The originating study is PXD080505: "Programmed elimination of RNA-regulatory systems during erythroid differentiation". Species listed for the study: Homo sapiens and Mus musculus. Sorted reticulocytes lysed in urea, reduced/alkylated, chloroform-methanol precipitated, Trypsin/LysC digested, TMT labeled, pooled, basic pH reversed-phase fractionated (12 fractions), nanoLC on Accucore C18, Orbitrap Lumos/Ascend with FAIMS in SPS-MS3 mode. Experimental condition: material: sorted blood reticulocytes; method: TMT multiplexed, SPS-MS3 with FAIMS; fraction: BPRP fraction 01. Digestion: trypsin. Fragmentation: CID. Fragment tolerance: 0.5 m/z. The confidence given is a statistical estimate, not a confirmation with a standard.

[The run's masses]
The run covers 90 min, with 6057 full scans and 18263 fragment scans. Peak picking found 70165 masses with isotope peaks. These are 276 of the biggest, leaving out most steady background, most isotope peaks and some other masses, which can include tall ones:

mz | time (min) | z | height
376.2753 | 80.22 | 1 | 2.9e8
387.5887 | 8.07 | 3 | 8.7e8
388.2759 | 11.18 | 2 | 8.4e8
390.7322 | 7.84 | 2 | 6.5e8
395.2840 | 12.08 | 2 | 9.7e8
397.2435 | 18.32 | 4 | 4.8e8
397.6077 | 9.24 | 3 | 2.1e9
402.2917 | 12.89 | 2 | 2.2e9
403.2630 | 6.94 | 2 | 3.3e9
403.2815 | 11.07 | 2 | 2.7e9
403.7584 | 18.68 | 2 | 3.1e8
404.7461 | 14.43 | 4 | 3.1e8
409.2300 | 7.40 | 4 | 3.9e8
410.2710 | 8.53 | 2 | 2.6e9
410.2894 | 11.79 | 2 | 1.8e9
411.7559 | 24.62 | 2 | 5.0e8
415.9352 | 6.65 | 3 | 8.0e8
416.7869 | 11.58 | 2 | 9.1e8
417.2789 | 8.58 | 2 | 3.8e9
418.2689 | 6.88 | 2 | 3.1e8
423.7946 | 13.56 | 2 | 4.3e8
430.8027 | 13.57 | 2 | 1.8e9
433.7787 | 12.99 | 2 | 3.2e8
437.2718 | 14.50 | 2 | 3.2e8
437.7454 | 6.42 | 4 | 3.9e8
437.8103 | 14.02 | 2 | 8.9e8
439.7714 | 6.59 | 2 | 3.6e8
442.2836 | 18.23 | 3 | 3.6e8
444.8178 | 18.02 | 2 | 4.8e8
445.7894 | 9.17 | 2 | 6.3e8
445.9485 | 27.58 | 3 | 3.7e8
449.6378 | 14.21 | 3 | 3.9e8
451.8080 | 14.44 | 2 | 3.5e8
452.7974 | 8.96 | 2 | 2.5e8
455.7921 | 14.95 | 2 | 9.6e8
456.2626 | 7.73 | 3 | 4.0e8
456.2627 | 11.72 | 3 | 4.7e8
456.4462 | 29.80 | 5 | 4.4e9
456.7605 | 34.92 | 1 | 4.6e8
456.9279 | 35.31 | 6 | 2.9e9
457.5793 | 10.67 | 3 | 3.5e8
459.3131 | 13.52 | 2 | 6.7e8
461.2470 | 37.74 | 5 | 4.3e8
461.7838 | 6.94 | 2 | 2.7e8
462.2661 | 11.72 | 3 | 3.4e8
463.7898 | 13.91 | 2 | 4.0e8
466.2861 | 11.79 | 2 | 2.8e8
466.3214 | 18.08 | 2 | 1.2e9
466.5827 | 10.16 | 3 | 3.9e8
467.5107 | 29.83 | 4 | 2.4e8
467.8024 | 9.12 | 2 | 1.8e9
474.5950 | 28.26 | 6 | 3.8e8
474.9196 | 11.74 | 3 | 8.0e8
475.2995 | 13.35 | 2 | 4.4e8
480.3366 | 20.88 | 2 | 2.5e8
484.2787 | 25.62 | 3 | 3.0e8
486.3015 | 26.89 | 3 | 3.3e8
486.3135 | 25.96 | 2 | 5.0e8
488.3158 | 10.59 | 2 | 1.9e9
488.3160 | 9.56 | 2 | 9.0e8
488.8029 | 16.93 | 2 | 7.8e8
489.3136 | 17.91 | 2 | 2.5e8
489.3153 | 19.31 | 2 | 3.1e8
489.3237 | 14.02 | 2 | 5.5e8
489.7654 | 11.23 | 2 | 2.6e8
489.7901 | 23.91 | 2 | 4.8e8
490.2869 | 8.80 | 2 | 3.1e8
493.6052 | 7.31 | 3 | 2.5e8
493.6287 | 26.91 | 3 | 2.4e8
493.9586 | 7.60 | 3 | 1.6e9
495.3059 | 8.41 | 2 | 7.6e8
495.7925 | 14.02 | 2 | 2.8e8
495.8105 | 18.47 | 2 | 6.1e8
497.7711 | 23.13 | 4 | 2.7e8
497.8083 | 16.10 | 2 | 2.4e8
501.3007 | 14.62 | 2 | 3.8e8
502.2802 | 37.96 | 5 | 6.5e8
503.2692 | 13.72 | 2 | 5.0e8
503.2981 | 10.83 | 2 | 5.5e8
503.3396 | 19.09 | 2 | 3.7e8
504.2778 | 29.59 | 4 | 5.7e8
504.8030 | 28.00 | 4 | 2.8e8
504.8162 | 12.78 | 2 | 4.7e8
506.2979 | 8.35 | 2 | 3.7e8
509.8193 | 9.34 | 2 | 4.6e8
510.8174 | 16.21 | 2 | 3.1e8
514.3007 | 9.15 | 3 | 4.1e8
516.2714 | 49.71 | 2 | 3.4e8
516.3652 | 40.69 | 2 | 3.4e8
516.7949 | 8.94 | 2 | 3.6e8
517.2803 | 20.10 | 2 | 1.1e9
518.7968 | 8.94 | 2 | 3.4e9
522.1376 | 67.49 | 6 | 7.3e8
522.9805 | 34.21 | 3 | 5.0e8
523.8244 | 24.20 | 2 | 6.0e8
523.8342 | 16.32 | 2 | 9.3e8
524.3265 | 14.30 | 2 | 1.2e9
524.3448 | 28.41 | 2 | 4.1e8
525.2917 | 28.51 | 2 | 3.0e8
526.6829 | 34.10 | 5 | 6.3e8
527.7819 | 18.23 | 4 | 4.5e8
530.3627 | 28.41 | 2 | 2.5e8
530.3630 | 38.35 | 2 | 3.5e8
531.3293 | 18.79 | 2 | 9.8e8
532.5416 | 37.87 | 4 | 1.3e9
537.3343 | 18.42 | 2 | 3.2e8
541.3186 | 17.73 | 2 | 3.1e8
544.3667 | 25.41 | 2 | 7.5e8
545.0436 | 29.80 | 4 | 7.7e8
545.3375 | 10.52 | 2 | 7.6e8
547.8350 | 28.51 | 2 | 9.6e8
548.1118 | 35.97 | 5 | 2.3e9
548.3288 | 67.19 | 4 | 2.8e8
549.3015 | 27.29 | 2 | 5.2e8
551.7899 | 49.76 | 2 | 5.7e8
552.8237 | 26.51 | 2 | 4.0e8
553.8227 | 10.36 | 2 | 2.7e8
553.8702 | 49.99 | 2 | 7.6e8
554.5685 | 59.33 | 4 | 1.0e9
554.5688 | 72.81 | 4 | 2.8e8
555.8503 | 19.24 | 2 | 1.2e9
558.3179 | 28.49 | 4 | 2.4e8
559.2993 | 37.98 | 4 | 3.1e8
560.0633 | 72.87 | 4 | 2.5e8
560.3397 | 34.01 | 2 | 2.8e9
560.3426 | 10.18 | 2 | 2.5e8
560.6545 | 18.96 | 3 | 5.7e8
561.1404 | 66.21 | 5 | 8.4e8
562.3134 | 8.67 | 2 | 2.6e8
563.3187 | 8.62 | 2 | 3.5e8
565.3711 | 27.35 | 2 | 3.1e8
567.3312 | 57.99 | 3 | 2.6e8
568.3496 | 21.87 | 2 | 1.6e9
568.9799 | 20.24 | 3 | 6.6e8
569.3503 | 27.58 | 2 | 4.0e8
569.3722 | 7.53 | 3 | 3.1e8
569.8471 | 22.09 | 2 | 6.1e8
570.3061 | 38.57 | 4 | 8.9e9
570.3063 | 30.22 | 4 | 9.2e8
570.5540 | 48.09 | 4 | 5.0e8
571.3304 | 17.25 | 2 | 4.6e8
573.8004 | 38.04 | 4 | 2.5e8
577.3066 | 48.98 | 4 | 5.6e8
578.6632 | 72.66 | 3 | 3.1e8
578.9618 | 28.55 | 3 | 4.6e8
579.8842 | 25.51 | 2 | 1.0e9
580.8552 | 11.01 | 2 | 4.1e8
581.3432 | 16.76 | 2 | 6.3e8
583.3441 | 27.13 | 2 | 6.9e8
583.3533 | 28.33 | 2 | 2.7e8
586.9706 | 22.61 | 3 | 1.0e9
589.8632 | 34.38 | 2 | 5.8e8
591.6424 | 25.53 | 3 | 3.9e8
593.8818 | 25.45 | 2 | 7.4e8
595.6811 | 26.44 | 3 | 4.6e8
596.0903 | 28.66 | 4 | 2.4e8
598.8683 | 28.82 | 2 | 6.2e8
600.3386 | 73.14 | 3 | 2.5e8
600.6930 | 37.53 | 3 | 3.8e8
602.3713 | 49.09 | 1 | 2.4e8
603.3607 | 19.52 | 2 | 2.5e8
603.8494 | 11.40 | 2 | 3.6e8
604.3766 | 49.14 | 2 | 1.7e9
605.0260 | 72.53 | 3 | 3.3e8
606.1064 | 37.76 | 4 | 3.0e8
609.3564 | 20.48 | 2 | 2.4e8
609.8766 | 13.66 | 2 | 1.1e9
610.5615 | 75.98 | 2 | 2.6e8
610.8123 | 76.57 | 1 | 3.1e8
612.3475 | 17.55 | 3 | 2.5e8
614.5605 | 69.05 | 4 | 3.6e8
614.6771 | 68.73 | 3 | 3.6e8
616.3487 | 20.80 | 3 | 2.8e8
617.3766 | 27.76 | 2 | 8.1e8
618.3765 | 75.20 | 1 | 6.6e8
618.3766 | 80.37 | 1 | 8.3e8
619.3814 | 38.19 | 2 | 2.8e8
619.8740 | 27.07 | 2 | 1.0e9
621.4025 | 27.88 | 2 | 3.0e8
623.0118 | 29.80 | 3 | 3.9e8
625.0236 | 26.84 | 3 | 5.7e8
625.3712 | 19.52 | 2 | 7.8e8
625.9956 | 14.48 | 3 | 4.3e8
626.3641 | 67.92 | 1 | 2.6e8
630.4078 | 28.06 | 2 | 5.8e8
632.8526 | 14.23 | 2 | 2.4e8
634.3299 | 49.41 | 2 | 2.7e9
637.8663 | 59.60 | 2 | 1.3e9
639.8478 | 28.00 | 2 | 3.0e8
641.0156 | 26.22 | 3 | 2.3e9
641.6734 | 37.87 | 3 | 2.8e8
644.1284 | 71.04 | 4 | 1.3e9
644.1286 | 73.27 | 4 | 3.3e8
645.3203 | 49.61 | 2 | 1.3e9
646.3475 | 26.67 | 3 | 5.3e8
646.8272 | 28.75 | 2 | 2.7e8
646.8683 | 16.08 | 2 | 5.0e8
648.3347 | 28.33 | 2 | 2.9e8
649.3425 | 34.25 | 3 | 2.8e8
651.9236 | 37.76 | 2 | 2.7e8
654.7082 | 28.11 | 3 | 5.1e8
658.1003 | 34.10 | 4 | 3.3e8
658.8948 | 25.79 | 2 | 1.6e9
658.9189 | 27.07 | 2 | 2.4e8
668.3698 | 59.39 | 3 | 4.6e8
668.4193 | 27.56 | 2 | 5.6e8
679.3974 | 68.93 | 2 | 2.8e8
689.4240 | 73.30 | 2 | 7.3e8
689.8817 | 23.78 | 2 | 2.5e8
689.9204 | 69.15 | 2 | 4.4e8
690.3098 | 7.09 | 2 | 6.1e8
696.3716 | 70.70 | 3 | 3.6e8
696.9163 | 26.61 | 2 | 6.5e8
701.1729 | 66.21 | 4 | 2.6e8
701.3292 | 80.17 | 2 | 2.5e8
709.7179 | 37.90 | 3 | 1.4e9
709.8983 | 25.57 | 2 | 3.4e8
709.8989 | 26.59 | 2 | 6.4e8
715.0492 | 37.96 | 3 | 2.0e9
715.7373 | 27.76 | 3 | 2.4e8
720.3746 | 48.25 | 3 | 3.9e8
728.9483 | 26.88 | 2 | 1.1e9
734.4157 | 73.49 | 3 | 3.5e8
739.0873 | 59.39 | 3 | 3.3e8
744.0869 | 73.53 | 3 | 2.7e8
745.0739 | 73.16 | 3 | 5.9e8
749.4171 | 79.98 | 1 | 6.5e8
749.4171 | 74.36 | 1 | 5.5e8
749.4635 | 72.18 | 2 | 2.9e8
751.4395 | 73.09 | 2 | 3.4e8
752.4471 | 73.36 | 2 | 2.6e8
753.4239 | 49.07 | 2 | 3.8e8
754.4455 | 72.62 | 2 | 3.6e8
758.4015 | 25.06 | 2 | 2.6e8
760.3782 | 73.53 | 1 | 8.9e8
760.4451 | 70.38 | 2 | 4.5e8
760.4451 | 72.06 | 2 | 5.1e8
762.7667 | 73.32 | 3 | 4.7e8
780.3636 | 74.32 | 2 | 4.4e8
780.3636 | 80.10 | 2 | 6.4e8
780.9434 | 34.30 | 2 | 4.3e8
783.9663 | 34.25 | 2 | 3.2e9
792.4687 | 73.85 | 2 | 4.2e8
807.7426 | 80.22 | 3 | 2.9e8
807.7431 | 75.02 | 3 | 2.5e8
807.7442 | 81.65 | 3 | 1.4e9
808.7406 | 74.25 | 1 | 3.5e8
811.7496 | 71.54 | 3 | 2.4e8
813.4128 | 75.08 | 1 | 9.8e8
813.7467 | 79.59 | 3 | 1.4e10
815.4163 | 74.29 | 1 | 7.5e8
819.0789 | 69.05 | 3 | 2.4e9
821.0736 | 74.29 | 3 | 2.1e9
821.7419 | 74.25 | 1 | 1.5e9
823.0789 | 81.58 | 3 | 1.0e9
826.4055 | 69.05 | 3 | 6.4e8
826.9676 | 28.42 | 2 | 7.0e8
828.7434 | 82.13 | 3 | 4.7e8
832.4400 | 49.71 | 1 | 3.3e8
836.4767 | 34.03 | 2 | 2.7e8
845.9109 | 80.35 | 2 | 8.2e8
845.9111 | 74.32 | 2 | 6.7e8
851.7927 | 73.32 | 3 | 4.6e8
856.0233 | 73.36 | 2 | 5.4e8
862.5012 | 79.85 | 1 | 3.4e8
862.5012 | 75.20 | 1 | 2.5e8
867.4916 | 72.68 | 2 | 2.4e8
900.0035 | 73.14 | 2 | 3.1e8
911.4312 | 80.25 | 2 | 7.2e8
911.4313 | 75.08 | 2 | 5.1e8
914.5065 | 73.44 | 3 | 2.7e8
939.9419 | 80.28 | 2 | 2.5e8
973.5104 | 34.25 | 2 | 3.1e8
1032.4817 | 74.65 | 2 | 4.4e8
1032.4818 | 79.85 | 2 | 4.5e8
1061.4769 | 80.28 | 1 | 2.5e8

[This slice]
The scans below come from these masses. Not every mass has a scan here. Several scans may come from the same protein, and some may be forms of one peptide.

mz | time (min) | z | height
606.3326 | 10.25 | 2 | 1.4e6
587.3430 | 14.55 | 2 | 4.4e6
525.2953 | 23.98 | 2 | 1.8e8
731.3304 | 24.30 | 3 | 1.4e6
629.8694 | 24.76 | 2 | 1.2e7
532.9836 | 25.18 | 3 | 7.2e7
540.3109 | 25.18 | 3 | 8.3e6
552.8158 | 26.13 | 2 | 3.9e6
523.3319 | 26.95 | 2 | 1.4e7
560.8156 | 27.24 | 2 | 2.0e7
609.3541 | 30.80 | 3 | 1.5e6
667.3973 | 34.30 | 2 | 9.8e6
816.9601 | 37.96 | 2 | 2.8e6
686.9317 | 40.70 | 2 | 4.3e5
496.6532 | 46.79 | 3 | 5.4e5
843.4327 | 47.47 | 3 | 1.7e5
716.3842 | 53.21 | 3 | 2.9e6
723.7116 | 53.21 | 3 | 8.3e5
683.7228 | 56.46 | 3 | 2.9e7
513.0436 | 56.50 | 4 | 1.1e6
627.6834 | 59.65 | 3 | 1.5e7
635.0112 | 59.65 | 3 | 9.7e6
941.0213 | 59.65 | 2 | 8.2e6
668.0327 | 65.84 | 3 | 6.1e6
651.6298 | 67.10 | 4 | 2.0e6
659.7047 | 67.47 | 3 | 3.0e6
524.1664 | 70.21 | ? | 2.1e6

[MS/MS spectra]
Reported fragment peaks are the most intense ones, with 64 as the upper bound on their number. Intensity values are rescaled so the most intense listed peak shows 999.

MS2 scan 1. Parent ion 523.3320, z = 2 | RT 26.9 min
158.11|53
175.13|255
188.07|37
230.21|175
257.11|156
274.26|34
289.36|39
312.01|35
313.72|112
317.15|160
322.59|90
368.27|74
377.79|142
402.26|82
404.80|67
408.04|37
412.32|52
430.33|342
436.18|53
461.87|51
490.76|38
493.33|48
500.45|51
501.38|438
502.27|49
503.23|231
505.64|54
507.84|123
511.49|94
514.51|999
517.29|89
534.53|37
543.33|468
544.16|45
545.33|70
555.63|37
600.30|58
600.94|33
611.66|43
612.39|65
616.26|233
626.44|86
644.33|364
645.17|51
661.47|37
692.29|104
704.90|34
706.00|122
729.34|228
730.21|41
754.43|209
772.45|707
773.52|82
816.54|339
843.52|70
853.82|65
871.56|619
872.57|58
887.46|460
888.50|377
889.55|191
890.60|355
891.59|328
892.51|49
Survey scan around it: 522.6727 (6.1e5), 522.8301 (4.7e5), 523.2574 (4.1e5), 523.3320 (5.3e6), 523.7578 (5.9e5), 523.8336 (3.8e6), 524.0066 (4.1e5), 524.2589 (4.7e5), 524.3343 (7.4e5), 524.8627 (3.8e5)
Explained peaks:
175.13 y1
274.26 y2
503.23 y4
616.26 y5
729.34 y6
317.15 b1
430.33 b2
543.33 b3
644.33 b4
772.45 b5
871.56 b6
158.11 y1-NH3
257.11 y2-NH3
412.32 b2-H2O
626.44 b4-H2O
754.43 b5-H2O
843.52 a6
402.26 y3 or a2
514.51 parent-H2O++
544.16 b3 M+1
645.17 b4 M+1
730.21 y6 M+1
773.52 b5 M+1
872.57 b6 M+1
Putative peptide: (+229.16)-SLLTQVR
Assignment confidence: very strong

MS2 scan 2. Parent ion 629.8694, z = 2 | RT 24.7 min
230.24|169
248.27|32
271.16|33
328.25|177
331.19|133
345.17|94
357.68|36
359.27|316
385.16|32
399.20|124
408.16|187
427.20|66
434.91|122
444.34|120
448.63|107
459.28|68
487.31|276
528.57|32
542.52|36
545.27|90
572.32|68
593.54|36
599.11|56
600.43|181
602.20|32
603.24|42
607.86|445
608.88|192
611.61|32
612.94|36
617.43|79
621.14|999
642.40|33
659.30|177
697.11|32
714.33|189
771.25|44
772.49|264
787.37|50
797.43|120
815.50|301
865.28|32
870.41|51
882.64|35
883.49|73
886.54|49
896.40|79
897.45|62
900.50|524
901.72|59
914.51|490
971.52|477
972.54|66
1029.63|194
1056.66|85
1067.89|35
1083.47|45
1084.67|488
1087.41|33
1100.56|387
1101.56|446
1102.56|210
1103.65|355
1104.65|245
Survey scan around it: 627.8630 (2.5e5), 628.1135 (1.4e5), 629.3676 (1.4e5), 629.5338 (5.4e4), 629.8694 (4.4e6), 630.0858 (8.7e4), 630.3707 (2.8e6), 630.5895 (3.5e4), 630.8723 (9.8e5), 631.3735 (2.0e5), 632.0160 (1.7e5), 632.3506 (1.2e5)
Explained peaks:
345.17 y3
444.34 y4
545.27 y5
659.30 y6
772.49 y7
900.50 y8
359.27 b1
487.31 b2
600.43 b3
714.33 b4
815.50 b5
914.51 b6
971.52 b7
1084.67 b8
271.16 y2-NH3
328.25 y3-NH3
427.20 y4-NH3
642.40 y6-NH3
882.64 y8-H2O
883.49 y8-NH3
797.43 b5-H2O
331.19 a1
459.28 a2
572.32 a3
886.54 a6
1056.66 a8
621.14 parent-H2O++
972.54 b7 M+1
Putative peptide: (+229.16)-EQLNTVGLR
Assignment confidence: very strong

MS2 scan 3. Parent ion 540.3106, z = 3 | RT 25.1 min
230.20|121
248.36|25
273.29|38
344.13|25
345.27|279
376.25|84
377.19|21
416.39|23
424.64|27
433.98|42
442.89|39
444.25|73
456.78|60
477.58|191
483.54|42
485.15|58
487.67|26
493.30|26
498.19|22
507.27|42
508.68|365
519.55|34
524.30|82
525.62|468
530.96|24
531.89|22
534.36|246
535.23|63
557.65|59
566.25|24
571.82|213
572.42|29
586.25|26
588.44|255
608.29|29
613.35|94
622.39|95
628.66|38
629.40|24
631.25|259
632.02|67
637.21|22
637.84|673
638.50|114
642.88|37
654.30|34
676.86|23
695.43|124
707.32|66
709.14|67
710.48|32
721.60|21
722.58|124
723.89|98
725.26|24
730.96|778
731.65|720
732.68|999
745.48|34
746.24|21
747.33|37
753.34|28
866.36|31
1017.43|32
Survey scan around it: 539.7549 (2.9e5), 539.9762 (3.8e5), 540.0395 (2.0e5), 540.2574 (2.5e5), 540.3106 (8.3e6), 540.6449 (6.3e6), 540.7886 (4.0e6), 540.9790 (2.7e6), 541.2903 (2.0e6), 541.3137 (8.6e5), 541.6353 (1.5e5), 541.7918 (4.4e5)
Explained peaks: no ion series assigned
Putative peptide: unknown

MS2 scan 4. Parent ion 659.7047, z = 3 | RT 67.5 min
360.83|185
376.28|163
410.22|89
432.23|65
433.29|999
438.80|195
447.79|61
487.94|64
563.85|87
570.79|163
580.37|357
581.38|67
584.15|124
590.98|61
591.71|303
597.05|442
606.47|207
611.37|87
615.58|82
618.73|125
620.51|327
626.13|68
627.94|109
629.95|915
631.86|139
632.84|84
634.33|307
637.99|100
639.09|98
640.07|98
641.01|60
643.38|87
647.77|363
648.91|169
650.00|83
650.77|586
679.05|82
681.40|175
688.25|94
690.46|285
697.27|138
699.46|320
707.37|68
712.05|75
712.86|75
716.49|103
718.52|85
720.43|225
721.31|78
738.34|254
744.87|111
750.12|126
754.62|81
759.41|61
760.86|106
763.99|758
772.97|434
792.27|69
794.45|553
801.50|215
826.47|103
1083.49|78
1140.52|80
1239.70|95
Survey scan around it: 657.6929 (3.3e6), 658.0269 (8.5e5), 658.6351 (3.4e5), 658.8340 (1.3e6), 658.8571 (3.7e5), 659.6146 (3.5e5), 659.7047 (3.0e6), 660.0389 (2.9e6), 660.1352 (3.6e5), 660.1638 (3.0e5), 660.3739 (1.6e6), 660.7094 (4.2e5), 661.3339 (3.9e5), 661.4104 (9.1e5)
Explained peaks:
376.28 y1
433.29 y2
580.37 y3
681.40 y4
738.34 y5
447.79 y7++
1083.49 b10
1140.52 b11
570.79 b11++
1239.70 b12
620.51 b12++
699.46 b14++
772.97 b15++
801.50 b16++
720.43 y5-H2O
631.86 y11-H2O++
826.47 y14-H2O++
611.37 b12-H2O++
690.46 b14-H2O++
763.99 b15-H2O++
697.27 y12++ or b6
581.38 y3 M+1
721.31 y5-H2O M+1
Putative peptide: IGHYILGDTLGVGTFGK(+229.16)
Assignment confidence: very strong

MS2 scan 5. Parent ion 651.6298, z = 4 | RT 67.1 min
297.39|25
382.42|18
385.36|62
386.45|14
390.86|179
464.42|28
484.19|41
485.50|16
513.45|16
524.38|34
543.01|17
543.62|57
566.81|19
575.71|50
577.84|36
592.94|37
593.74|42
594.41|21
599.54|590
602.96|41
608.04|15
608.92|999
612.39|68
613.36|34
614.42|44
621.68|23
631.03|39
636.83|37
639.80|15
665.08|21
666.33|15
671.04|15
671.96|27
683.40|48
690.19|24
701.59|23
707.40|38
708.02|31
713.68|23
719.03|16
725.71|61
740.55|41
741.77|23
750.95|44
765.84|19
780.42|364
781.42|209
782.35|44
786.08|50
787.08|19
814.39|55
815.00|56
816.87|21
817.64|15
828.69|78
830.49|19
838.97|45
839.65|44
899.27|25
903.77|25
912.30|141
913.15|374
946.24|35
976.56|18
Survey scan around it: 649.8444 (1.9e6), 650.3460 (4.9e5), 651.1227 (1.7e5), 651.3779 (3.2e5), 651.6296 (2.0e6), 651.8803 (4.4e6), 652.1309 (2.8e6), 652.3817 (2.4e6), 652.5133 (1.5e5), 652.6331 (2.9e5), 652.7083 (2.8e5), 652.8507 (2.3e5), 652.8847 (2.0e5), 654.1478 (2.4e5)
Explained peaks:
385.36 y3
612.39 y5
683.40 y6
780.42 y7
390.86 y7++
838.97 y16++
946.24 y18++
614.42 b4
786.08 b13++
912.30 b16++
608.92 b16+++
594.41 y5-H2O
386.45 y3 M+1
613.36 y5 M+1
781.42 y7 M+1
Putative peptide: (+229.16)-VLATVDVNLAHHAGPVPAQVPLR
Assignment confidence: very strong

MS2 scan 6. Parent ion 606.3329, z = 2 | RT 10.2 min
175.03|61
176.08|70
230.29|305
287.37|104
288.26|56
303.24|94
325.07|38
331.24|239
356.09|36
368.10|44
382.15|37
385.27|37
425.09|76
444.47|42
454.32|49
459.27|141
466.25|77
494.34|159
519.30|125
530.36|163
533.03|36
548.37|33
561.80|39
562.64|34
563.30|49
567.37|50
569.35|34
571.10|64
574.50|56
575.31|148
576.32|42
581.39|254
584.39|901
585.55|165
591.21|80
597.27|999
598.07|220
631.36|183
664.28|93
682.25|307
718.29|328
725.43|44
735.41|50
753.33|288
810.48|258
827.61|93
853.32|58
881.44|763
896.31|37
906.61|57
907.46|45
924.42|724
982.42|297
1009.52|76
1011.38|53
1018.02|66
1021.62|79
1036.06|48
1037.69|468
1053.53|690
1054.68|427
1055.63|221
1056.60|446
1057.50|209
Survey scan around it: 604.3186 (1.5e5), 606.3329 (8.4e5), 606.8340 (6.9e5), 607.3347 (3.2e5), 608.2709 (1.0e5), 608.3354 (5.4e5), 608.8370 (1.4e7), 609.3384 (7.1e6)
Explained peaks:
175.03 y1
459.27 y4
230.29 y4++
530.36 y5
631.36 y6
718.29 y7
881.44 y8
331.24 b1
494.34 b2
581.39 b3
682.25 b4
753.33 b5
810.48 b6
924.42 b7
1037.69 b8
385.27 y3-NH3
563.30 b3-H2O
664.28 b4-H2O
735.41 b5-H2O
303.24 a1
466.25 a2
725.43 a5
1009.52 a8
597.27 parent-H2O++
Putative peptide: (+229.16)-TYSTAGNLR
Assignment confidence: very strong

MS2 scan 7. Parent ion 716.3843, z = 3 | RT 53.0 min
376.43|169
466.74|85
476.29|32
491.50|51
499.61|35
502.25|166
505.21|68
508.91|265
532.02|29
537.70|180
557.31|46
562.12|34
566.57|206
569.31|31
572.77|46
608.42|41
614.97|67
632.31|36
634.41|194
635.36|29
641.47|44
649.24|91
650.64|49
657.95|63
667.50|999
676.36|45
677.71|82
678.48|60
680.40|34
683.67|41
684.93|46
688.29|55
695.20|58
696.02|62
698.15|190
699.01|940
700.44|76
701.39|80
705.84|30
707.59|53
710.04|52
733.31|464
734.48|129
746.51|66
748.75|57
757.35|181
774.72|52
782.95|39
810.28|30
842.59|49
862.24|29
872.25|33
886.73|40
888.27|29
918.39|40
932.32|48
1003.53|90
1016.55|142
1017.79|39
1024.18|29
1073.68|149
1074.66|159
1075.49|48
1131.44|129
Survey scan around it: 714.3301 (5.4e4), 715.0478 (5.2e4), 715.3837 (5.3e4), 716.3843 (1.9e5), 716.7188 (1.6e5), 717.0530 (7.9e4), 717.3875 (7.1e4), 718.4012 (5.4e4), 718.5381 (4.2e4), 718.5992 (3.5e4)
Explained peaks:
376.43 y1
505.21 y2
634.41 y3
733.31 y4
1016.55 y7
508.91 y7++
1073.68 y8
608.42 y10++
701.39 y11++
746.51 b6
466.74 b7++
1003.53 b8
502.25 b8++
1074.66 b9
1131.44 b10
566.57 b10++
757.35 b14++
699.01 b13-H2O++
537.70 y8++ or b9++
635.36 y3 M+1
734.48 y4 M+1
1075.49 b9 M+1
Putative peptide: (+229.16)-DVGSSAWAAGPSVVEEK(+229.16)
Assignment confidence: very strong

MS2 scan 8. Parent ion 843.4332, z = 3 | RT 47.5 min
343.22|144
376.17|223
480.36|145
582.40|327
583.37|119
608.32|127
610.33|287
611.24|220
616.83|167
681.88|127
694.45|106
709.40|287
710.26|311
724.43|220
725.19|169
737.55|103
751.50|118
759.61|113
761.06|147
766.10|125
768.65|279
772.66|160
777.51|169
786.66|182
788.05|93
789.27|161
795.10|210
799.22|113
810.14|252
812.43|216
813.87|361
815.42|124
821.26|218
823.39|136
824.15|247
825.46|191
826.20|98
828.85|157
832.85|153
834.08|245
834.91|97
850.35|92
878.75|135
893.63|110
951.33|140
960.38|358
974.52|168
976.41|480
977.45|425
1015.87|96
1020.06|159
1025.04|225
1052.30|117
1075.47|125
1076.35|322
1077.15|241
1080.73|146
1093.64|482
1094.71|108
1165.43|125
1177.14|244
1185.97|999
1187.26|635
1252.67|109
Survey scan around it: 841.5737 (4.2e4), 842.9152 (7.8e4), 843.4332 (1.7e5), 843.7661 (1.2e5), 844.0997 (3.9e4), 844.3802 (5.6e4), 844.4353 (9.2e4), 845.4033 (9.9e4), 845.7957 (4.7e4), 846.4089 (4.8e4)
Explained peaks:
376.17 y1
812.43 y4
789.27 y11++
960.38 y14++
1025.04 y15++
1093.64 y16++
343.22 b1
480.36 b2
737.55 b4
1080.73 b7
759.61 b11++
795.10 b12++
Putative peptide: (+229.16)-LHEQLTESEQAAQC(+57.02)YIK(+229.16) with a sodium ion in place of a proton (+21.982 Da); the site is not settled
Assignment confidence: strong

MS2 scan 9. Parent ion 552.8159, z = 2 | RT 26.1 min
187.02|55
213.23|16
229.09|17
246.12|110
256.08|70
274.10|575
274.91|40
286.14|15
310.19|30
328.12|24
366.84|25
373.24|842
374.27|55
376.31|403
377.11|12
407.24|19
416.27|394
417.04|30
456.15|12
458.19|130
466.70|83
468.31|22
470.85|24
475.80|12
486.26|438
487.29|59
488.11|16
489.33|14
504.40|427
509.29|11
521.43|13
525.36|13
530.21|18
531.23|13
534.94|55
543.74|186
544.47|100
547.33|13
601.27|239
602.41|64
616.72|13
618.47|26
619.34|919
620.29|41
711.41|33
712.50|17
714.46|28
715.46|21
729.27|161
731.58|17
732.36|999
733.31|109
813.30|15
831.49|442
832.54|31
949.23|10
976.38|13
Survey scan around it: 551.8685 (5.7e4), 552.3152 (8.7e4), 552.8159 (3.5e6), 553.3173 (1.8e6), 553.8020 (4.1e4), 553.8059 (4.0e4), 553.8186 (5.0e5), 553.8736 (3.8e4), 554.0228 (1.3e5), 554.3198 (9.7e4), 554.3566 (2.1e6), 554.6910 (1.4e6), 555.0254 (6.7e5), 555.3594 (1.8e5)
Explained peaks:
376.31 y1
504.40 y2
619.34 y3
732.36 y4
366.84 y4++
831.49 y5
416.27 y5++
274.10 b2
373.24 b3
486.26 b4
601.27 b5
729.27 b6
714.46 y4-H2O
256.08 b2-H2O
468.31 b4-H2O
711.41 b6-H2O
246.12 a2
458.19 a4
543.74 parent-H2O++
374.27 b3 M+1
377.11 y1 M+1
620.29 y3 M+1
712.50 b6-H2O M+1
733.31 y4 M+1
832.54 y5 M+1
Putative peptide: SWVIDQK(+229.16)
Assignment confidence: very strong

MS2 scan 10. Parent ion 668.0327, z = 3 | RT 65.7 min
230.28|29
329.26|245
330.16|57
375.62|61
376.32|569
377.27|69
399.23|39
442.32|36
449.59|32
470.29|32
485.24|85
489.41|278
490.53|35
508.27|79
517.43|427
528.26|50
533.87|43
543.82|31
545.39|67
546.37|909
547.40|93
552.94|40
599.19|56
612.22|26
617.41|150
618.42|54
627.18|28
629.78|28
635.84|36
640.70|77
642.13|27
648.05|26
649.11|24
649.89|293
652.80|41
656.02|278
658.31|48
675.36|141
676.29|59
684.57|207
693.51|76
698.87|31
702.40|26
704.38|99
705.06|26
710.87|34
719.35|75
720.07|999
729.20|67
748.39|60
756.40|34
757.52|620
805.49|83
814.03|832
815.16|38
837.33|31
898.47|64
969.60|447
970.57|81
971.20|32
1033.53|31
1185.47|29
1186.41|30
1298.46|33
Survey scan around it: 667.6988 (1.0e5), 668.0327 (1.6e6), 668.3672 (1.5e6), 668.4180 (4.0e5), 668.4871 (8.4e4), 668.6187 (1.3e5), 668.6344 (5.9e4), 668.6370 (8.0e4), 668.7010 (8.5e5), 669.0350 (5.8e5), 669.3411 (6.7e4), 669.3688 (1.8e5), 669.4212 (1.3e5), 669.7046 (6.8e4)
Explained peaks:
376.32 y1
489.41 y2
546.37 y3
617.41 y4
704.38 y5
805.49 y6
1033.53 y8
517.43 y8++
552.94 y9++
329.26 b1
898.47 b6
969.60 b7
485.24 b7++
533.87 b8++
649.89 b10++
693.51 b11++
757.52 b13++
814.03 b14++
684.57 b11-H2O++
720.07 b12-H2O++
748.39 b13-H2O++
377.27 y1 M+1
490.53 y2 M+1
547.40 y3 M+1
618.42 y4 M+1
970.57 b7 M+1
Putative peptide: (+229.16)-VPGNWDAPMTSAGLK(+229.16)
Assignment confidence: very strong

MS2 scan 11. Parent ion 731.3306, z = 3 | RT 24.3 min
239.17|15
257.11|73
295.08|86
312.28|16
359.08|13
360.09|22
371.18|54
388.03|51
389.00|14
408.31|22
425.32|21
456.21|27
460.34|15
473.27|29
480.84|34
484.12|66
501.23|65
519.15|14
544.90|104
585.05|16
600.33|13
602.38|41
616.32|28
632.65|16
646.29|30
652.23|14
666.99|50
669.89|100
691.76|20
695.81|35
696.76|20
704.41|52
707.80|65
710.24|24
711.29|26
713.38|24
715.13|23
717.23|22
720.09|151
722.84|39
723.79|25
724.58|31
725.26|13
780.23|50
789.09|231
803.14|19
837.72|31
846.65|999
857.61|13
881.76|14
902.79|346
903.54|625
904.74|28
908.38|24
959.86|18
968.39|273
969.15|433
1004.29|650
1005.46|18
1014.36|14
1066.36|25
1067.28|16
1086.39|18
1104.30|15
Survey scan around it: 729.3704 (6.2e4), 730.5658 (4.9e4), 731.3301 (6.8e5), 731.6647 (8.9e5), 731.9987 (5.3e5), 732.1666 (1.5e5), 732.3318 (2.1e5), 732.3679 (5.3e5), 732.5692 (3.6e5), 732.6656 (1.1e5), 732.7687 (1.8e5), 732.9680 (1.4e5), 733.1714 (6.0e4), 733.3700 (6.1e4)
Explained peaks:
295.08 y5++
704.41 y6
544.90 y9++
666.99 y11++
724.58 y12++
789.09 y13++
846.65 y14++
902.79 y15++
968.39 y16++
1004.29 y17++
669.89 y17+++
257.11 b3
388.03 b4
501.23 b5
616.32 b6
371.18 b4-NH3
484.12 b5-NH3
389.00 b4 M+1
Putative peptide: ANAMLDEDEDERVDETALR
Assignment confidence: very strong

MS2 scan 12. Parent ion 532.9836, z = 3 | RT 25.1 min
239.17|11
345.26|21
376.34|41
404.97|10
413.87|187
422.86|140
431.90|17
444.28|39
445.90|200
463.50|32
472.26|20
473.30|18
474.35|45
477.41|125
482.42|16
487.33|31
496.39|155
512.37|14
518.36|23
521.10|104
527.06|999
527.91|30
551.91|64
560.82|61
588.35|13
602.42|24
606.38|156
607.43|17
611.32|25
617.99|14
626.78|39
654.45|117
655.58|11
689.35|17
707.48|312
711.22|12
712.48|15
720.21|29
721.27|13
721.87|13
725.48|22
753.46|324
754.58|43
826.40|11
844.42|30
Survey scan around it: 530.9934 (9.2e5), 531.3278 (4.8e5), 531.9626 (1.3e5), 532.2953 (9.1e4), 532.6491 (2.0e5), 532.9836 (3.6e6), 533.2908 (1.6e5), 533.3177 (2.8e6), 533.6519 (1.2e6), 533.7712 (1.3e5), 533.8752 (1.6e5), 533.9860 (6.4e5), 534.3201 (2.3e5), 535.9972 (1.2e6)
Explained peaks:
376.34 y1
477.41 y2
606.38 y3
707.48 y4
844.42 y5
422.86 y5++
472.26 y6++
345.26 b1
444.28 b2
654.45 b4
753.46 b5
445.90 b6++
496.39 b7++
560.82 b8++
611.32 b9++
413.87 y5-H2O++
487.33 b7-H2O++
551.91 b8-H2O++
602.42 b9-H2O++
527.06 parent-H2O+++
607.43 y3 M+1
655.58 b4 M+1
754.58 b5 M+1
Putative peptide: (+229.16)-DVPIVHTETK(+229.16)
Assignment confidence: very strong

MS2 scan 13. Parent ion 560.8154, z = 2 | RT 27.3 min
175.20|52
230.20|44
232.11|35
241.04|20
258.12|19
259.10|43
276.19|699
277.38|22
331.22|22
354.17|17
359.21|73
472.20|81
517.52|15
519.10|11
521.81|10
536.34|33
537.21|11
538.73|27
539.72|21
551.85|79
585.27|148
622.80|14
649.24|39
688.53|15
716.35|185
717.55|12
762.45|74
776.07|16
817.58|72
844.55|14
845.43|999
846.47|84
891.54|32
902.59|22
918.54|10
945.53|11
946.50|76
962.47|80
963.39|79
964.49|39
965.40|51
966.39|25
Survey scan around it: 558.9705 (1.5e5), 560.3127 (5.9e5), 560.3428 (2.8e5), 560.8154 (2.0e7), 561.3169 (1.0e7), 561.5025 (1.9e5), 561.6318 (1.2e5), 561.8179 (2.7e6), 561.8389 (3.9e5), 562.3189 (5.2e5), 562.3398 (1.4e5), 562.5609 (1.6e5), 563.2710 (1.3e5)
Explained peaks:
175.20 y1
276.19 y2
536.34 y4
649.24 y5
762.45 y6
359.21 b1
472.20 b2
585.27 b3
716.35 b4
845.43 b5
946.50 b6
259.10 y2-NH3
331.22 a1
551.85 parent-H2O++
537.21 y4 M+1
846.47 b5 M+1
Putative peptide: (+229.16)-ELLMETR
Assignment confidence: very strong

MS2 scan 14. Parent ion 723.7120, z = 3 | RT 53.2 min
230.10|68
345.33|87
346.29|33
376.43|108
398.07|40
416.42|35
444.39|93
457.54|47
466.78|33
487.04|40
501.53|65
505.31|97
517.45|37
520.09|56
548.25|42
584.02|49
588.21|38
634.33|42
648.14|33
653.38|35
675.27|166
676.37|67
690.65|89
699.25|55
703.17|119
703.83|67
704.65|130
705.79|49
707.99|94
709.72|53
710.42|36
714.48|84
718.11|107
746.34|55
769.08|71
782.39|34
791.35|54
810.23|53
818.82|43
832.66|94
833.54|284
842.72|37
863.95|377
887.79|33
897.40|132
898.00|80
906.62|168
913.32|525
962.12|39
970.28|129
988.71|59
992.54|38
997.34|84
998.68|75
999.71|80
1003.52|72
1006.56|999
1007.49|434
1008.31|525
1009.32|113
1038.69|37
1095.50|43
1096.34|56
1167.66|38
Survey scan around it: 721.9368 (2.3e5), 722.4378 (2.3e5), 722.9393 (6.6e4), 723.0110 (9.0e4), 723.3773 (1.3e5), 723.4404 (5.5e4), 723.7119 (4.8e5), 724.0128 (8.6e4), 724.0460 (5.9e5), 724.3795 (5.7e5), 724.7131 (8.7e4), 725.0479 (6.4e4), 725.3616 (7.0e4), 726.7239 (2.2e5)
Explained peaks: no ion series assigned
Putative peptide: no peptide assigned

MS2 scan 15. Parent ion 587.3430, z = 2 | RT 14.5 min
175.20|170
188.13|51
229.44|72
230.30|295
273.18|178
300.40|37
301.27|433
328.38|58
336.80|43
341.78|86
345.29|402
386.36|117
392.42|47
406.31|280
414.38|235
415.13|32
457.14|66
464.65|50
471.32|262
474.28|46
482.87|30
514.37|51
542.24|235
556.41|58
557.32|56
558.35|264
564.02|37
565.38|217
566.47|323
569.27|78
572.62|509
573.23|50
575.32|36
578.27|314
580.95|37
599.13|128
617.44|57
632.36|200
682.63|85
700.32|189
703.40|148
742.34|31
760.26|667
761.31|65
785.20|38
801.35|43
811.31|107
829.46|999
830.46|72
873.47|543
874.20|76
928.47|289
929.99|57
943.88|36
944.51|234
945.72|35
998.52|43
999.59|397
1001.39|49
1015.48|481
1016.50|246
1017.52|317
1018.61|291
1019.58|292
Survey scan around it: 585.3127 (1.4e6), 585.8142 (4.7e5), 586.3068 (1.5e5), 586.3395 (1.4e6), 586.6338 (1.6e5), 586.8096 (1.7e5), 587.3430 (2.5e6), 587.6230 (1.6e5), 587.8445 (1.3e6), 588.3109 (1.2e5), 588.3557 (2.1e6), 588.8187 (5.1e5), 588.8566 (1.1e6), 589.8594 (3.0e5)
Explained peaks:
175.20 y1
345.29 y3
474.28 y4
575.32 y5
632.36 y6
703.40 y7
760.26 y8
873.47 y9
301.27 b1
414.38 b2
471.32 b3
542.24 b4
599.13 b5
700.32 b6
829.46 b7
928.47 b8
999.59 b9
558.35 y5-NH3
742.34 y8-H2O
811.31 b7-H2O
273.18 a1
386.36 a2
514.37 a4
578.27 parent-H2O++
761.31 y8 M+1
830.46 b7 M+1
Putative peptide: (+229.16)-ALGAGTEVAR
Assignment confidence: very strong

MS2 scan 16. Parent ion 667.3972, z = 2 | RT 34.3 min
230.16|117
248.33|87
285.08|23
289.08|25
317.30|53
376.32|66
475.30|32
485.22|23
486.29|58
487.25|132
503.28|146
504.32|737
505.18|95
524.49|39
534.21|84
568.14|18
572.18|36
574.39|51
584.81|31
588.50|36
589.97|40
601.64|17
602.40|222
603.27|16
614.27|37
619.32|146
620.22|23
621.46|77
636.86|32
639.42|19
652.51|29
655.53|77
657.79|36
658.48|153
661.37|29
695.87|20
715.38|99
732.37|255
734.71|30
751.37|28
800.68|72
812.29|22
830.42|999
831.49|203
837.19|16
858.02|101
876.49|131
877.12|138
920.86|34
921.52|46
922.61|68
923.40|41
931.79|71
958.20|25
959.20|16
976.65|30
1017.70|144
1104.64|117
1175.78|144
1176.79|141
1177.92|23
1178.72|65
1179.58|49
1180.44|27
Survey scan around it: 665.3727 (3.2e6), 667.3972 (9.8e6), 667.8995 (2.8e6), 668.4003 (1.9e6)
Relative to scan 9, the neutral mass is about 229.16 Da heavier. Shared peaks include that scan's y1, y2, y3, y4 and y5. Moved by the same mass: that scan's b2 to 503.28, b3 to 602.40, b4 to 715.38, b5 to 830.42.
Explained peaks:
376.32 y1
504.32 y2
619.32 y3
732.37 y4
831.49 y5
1017.70 y6
317.30 b1
503.28 b2
602.40 b3
715.38 b4
830.42 b5
486.29 y2-H2O
487.25 y2-NH3
485.22 b2-H2O
475.30 a2
574.39 a3
658.48 parent-H2O++
505.18 y2 M+1
603.27 b3 M+1
620.22 y3 M+1
Putative peptide: (+229.16)-SWVIDQK(+229.16)
Assignment confidence: very strong

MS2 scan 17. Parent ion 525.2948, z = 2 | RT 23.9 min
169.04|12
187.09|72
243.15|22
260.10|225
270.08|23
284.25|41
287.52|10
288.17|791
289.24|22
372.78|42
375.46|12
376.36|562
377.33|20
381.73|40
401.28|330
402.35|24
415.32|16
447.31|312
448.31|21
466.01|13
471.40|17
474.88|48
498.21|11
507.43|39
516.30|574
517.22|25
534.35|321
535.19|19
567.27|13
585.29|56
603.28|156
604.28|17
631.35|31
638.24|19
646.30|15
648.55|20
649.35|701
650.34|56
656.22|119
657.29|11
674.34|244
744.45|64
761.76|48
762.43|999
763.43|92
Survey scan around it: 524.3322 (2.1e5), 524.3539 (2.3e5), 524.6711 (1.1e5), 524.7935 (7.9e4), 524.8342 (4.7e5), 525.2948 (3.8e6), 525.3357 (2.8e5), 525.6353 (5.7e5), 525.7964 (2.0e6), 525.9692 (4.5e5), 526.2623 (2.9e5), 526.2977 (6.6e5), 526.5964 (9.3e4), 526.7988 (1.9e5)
Explained peaks:
376.36 y1
447.31 y2
534.35 y3
649.35 y4
762.43 y5
381.73 y5++
474.88 y6++
288.17 b2
401.28 b3
603.28 b5
674.34 b6
631.35 y4-H2O
744.45 y5-H2O
372.78 y5-H2O++
270.08 b2-H2O
585.29 b5-H2O
656.22 b6-H2O
260.10 a2
377.33 y1 M+1
402.35 b3 M+1
448.31 y2 M+1
535.19 y3 M+1
604.28 b5 M+1
650.34 y4 M+1
657.29 b6-H2O M+1
763.43 y5 M+1
Putative peptide: TWLDSAK(+229.16)
Assignment confidence: very strong

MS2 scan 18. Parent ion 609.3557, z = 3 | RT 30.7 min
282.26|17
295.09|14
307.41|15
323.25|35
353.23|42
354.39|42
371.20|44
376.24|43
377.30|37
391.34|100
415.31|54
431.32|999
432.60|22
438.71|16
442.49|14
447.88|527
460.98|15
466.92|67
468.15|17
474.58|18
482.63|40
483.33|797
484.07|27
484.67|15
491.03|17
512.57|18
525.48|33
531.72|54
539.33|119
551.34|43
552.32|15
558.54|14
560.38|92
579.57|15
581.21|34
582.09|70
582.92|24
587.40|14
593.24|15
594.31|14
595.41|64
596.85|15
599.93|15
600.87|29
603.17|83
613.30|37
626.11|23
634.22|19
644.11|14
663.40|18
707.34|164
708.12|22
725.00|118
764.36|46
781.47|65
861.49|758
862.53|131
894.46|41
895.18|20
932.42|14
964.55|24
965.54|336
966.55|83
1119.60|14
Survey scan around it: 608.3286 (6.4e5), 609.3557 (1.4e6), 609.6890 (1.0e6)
Explained peaks:
371.20 y3
539.33 y5
707.34 y7
861.49 y9
431.32 y9++
466.92 y10++
415.31 b2
613.30 b4
781.47 b6
391.34 b6++
894.46 b7
447.88 b7++
965.54 b8
483.33 b8++
531.72 b9++
1119.60 b10
560.38 b10++
353.23 y3-H2O
595.41 b4-H2O
551.34 b10-H2O++
862.53 y9 M+1
966.55 b8 M+1
Putative peptide: (+229.16)-GQPTPALAPGPAPAPVR
Assignment confidence: very strong

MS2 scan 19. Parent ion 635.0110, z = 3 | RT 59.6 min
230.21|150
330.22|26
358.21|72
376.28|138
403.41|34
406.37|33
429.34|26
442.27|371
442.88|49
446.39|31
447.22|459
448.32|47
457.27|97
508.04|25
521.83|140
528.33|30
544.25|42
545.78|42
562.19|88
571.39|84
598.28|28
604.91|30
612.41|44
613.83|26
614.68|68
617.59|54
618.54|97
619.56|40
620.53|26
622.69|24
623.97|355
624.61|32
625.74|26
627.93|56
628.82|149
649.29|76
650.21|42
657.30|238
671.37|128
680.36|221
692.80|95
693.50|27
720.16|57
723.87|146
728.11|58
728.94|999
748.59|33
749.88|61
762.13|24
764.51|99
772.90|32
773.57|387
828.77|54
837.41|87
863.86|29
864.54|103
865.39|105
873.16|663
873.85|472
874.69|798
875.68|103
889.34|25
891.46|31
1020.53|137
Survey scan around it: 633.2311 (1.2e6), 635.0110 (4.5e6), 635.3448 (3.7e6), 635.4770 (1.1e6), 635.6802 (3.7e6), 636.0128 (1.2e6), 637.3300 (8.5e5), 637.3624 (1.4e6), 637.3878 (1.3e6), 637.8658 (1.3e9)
Explained peaks: no ion series assigned
Putative peptide: not identified

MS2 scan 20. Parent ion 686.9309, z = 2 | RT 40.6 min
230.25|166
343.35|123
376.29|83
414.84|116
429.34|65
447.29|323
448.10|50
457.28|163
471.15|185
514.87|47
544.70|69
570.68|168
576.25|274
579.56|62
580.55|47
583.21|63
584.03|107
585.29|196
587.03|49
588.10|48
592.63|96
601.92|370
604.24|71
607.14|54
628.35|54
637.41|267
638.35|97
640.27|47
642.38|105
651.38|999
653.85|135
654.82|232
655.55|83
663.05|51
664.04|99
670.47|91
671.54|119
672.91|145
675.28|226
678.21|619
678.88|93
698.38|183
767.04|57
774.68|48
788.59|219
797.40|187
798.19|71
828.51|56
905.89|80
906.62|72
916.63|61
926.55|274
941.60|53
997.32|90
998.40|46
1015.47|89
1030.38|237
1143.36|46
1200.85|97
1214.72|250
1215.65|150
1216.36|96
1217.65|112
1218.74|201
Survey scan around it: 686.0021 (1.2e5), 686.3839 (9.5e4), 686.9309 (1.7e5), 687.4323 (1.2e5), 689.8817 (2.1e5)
Explained peaks:
376.29 y1
447.29 y2
576.25 y3
675.28 y4
788.59 y5
916.63 y6
1030.38 y7
343.35 b1
457.28 b2
585.29 b3
698.38 b4
797.40 b5
926.55 b6
678.21 parent-H2O++
448.10 y2 M+1
Putative peptide: (+229.16)-LNQLVEAK(+229.16)
Assignment confidence: very strong

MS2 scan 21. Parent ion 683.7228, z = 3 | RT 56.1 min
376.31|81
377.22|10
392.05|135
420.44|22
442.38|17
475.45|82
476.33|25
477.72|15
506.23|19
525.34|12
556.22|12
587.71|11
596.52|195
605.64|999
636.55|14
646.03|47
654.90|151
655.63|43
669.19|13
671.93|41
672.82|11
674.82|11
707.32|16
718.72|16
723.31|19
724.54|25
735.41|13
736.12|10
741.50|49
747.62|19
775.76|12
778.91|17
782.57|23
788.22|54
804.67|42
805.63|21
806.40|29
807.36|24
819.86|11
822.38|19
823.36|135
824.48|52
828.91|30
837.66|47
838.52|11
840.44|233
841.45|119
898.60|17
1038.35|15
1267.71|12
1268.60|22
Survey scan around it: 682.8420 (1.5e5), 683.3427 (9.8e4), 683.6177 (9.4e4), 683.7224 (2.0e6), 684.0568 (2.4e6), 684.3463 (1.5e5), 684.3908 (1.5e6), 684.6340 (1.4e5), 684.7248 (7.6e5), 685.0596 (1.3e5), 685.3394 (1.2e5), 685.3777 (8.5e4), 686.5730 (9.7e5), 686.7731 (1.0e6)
Explained peaks:
376.31 y1
475.45 y2
782.57 y5
392.05 y5++
420.44 y6++
605.64 y10++
654.90 y11++
804.67 y14++
741.50 b7
840.44 b8
788.22 b16++
837.66 b17++
646.03 y11-H2O++
823.36 b8-NH3
596.52 y10-H2O++ or b6-NH3
377.22 y1 M+1
476.33 y2 M+1
824.48 b8-NH3 M+1
841.45 b8 M+1
Putative peptide: TLNINGQVPTGDGPPLVK(+229.16)
Assignment confidence: very strong

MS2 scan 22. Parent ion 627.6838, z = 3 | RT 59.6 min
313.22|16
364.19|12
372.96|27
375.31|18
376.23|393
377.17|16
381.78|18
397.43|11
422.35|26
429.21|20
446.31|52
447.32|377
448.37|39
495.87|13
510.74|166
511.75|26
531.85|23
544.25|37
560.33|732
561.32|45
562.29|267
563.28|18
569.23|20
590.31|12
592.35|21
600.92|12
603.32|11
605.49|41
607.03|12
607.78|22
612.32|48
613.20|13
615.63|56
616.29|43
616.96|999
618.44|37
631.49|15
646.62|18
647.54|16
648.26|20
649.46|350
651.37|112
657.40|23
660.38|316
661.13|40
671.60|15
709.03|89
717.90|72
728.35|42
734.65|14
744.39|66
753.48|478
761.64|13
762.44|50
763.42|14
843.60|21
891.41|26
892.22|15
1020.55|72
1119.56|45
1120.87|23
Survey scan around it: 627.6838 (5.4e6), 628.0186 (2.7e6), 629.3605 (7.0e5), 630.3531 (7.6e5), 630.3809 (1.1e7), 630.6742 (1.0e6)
Explained peaks:
376.23 y1
447.32 y2
562.29 y3
649.46 y4
657.40 b4
728.35 b5
891.41 b6
446.31 b6++
1020.55 b7
510.74 b7++
1119.56 b8
560.33 b8++
616.96 b9++
660.38 b10++
717.90 b11++
753.48 b12++
544.25 y3-H2O
607.78 b9-H2O++
651.37 b10-H2O++
709.03 b11-H2O++
377.17 y1 M+1
448.37 y2 M+1
563.28 y3 M+1
892.22 b6 M+1
Putative peptide: (+229.16)-QVAEAYEVLSDAK(+229.16)
Assignment confidence: very strong

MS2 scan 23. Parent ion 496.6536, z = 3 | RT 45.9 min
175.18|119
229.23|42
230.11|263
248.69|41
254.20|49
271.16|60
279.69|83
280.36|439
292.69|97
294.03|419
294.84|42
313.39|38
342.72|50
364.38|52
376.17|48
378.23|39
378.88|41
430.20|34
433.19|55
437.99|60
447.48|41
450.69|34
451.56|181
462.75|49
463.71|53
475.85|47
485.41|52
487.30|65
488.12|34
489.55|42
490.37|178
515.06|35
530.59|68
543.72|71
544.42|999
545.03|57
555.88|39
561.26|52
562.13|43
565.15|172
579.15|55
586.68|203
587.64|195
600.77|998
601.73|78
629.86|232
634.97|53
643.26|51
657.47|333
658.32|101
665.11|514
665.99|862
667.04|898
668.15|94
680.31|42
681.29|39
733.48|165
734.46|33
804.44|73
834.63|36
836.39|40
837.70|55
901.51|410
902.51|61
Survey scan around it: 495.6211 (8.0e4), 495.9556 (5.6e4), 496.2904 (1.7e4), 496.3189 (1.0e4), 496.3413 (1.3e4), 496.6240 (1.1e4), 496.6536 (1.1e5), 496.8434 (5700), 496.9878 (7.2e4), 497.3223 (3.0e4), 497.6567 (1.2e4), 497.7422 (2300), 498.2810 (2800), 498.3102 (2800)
Explained peaks:
175.18 y1
294.03 y5++
733.48 y6
804.44 y7
901.51 y8
451.56 y8++
544.42 b6++
600.77 b7++
657.47 b8++
734.46 y6 M+1
Putative peptide: (+229.16)-K(+229.16)PAFANLLR
Assignment confidence: very strong

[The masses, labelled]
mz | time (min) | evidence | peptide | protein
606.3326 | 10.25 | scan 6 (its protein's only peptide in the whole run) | (+229.16)-TYSTAGNLR | Mtf1 (rests on one peptide)
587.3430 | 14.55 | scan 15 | (+229.16)-ALGAGTEVAR | Ehbp1l1
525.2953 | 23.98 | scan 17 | TWLDSAK(+229.16) | Epb41
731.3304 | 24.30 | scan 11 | ANAMLDEDEDERVDETALR | Ubac1
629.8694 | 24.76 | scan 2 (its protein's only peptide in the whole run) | (+229.16)-EQLNTVGLR | Tbk1 (rests on one peptide)
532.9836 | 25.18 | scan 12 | (+229.16)-DVPIVHTETK(+229.16) | Epb41
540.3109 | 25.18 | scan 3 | not assigned | -
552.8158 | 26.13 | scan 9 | SWVIDQK(+229.16) | Ola1
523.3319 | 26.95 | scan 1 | (+229.16)-SLLTQVR | Ado
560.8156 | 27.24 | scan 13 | (+229.16)-ELLMETR | Ercc6l
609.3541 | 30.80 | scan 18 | (+229.16)-GQPTPALAPGPAPAPVR | Dnajb6
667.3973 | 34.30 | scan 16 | (+229.16)-SWVIDQK(+229.16) | Ola1
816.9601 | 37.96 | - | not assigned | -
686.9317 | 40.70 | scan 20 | (+229.16)-LNQLVEAK(+229.16) | Cdc23
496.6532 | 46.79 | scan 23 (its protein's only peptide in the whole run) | (+229.16)-K(+229.16)PAFANLLR | St3gal6 (rests on one peptide)
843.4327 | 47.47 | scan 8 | (+229.16)-LHEQLTESEQAAQC(+57.02)YIK(+229.16) with a sodium ion in place of a proton (+21.982 Da) (unlocalised) | Cdc23
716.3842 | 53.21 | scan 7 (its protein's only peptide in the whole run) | (+229.16)-DVGSSAWAAGPSVVEEK(+229.16) | Ppp6r2 (rests on one peptide)
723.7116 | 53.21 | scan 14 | not assigned | -
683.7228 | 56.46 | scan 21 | TLNINGQVPTGDGPPLVK(+229.16) | Epb41
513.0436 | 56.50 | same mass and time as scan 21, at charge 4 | TLNINGQVPTGDGPPLVK(+229.16) | Epb41
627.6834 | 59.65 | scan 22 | (+229.16)-QVAEAYEVLSDAK(+229.16) | Dnajb6 (or a close relative)
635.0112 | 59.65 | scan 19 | not assigned | -
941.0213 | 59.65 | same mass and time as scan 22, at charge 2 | (+229.16)-QVAEAYEVLSDAK(+229.16) | Dnajb6 (or a close relative)
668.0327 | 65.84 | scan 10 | (+229.16)-VPGNWDAPMTSAGLK(+229.16) | Dnajb6
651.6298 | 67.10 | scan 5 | (+229.16)-VLATVDVNLAHHAGPVPAQVPLR | Ehbp1l1
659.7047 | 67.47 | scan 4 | IGHYILGDTLGVGTFGK(+229.16) | Prkaa1
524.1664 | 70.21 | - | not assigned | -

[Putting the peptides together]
- Scans 5 and 15: 2 peptides of EH domain-binding protein 1-like protein 1 (Ehbp1l1, Q99MS7). These scans cover residues 112-134 and 849-858 of its 1716 residues.
- Scans 8 and 20: 2 peptides of Cell division cycle protein 23 homolog (Cdc23, Q8BGZ4). These scans cover residues 446-453 and 476-492 of its 597 residues.
- Scans 10, 18 and 22: 3 peptides of DnaJ homolog subfamily B member 6 (Dnajb6, O54946). These scans cover residues 48-60, 247-263 and 327-341 of its 365 residues. 1 of the peptides could also come from a close relative.
- Scans 12, 17 and 21: 3 peptides of Protein 4.1 (Epb41, P48193). These scans cover residues 264-270, 710-727 and 748-757 of its 858 residues.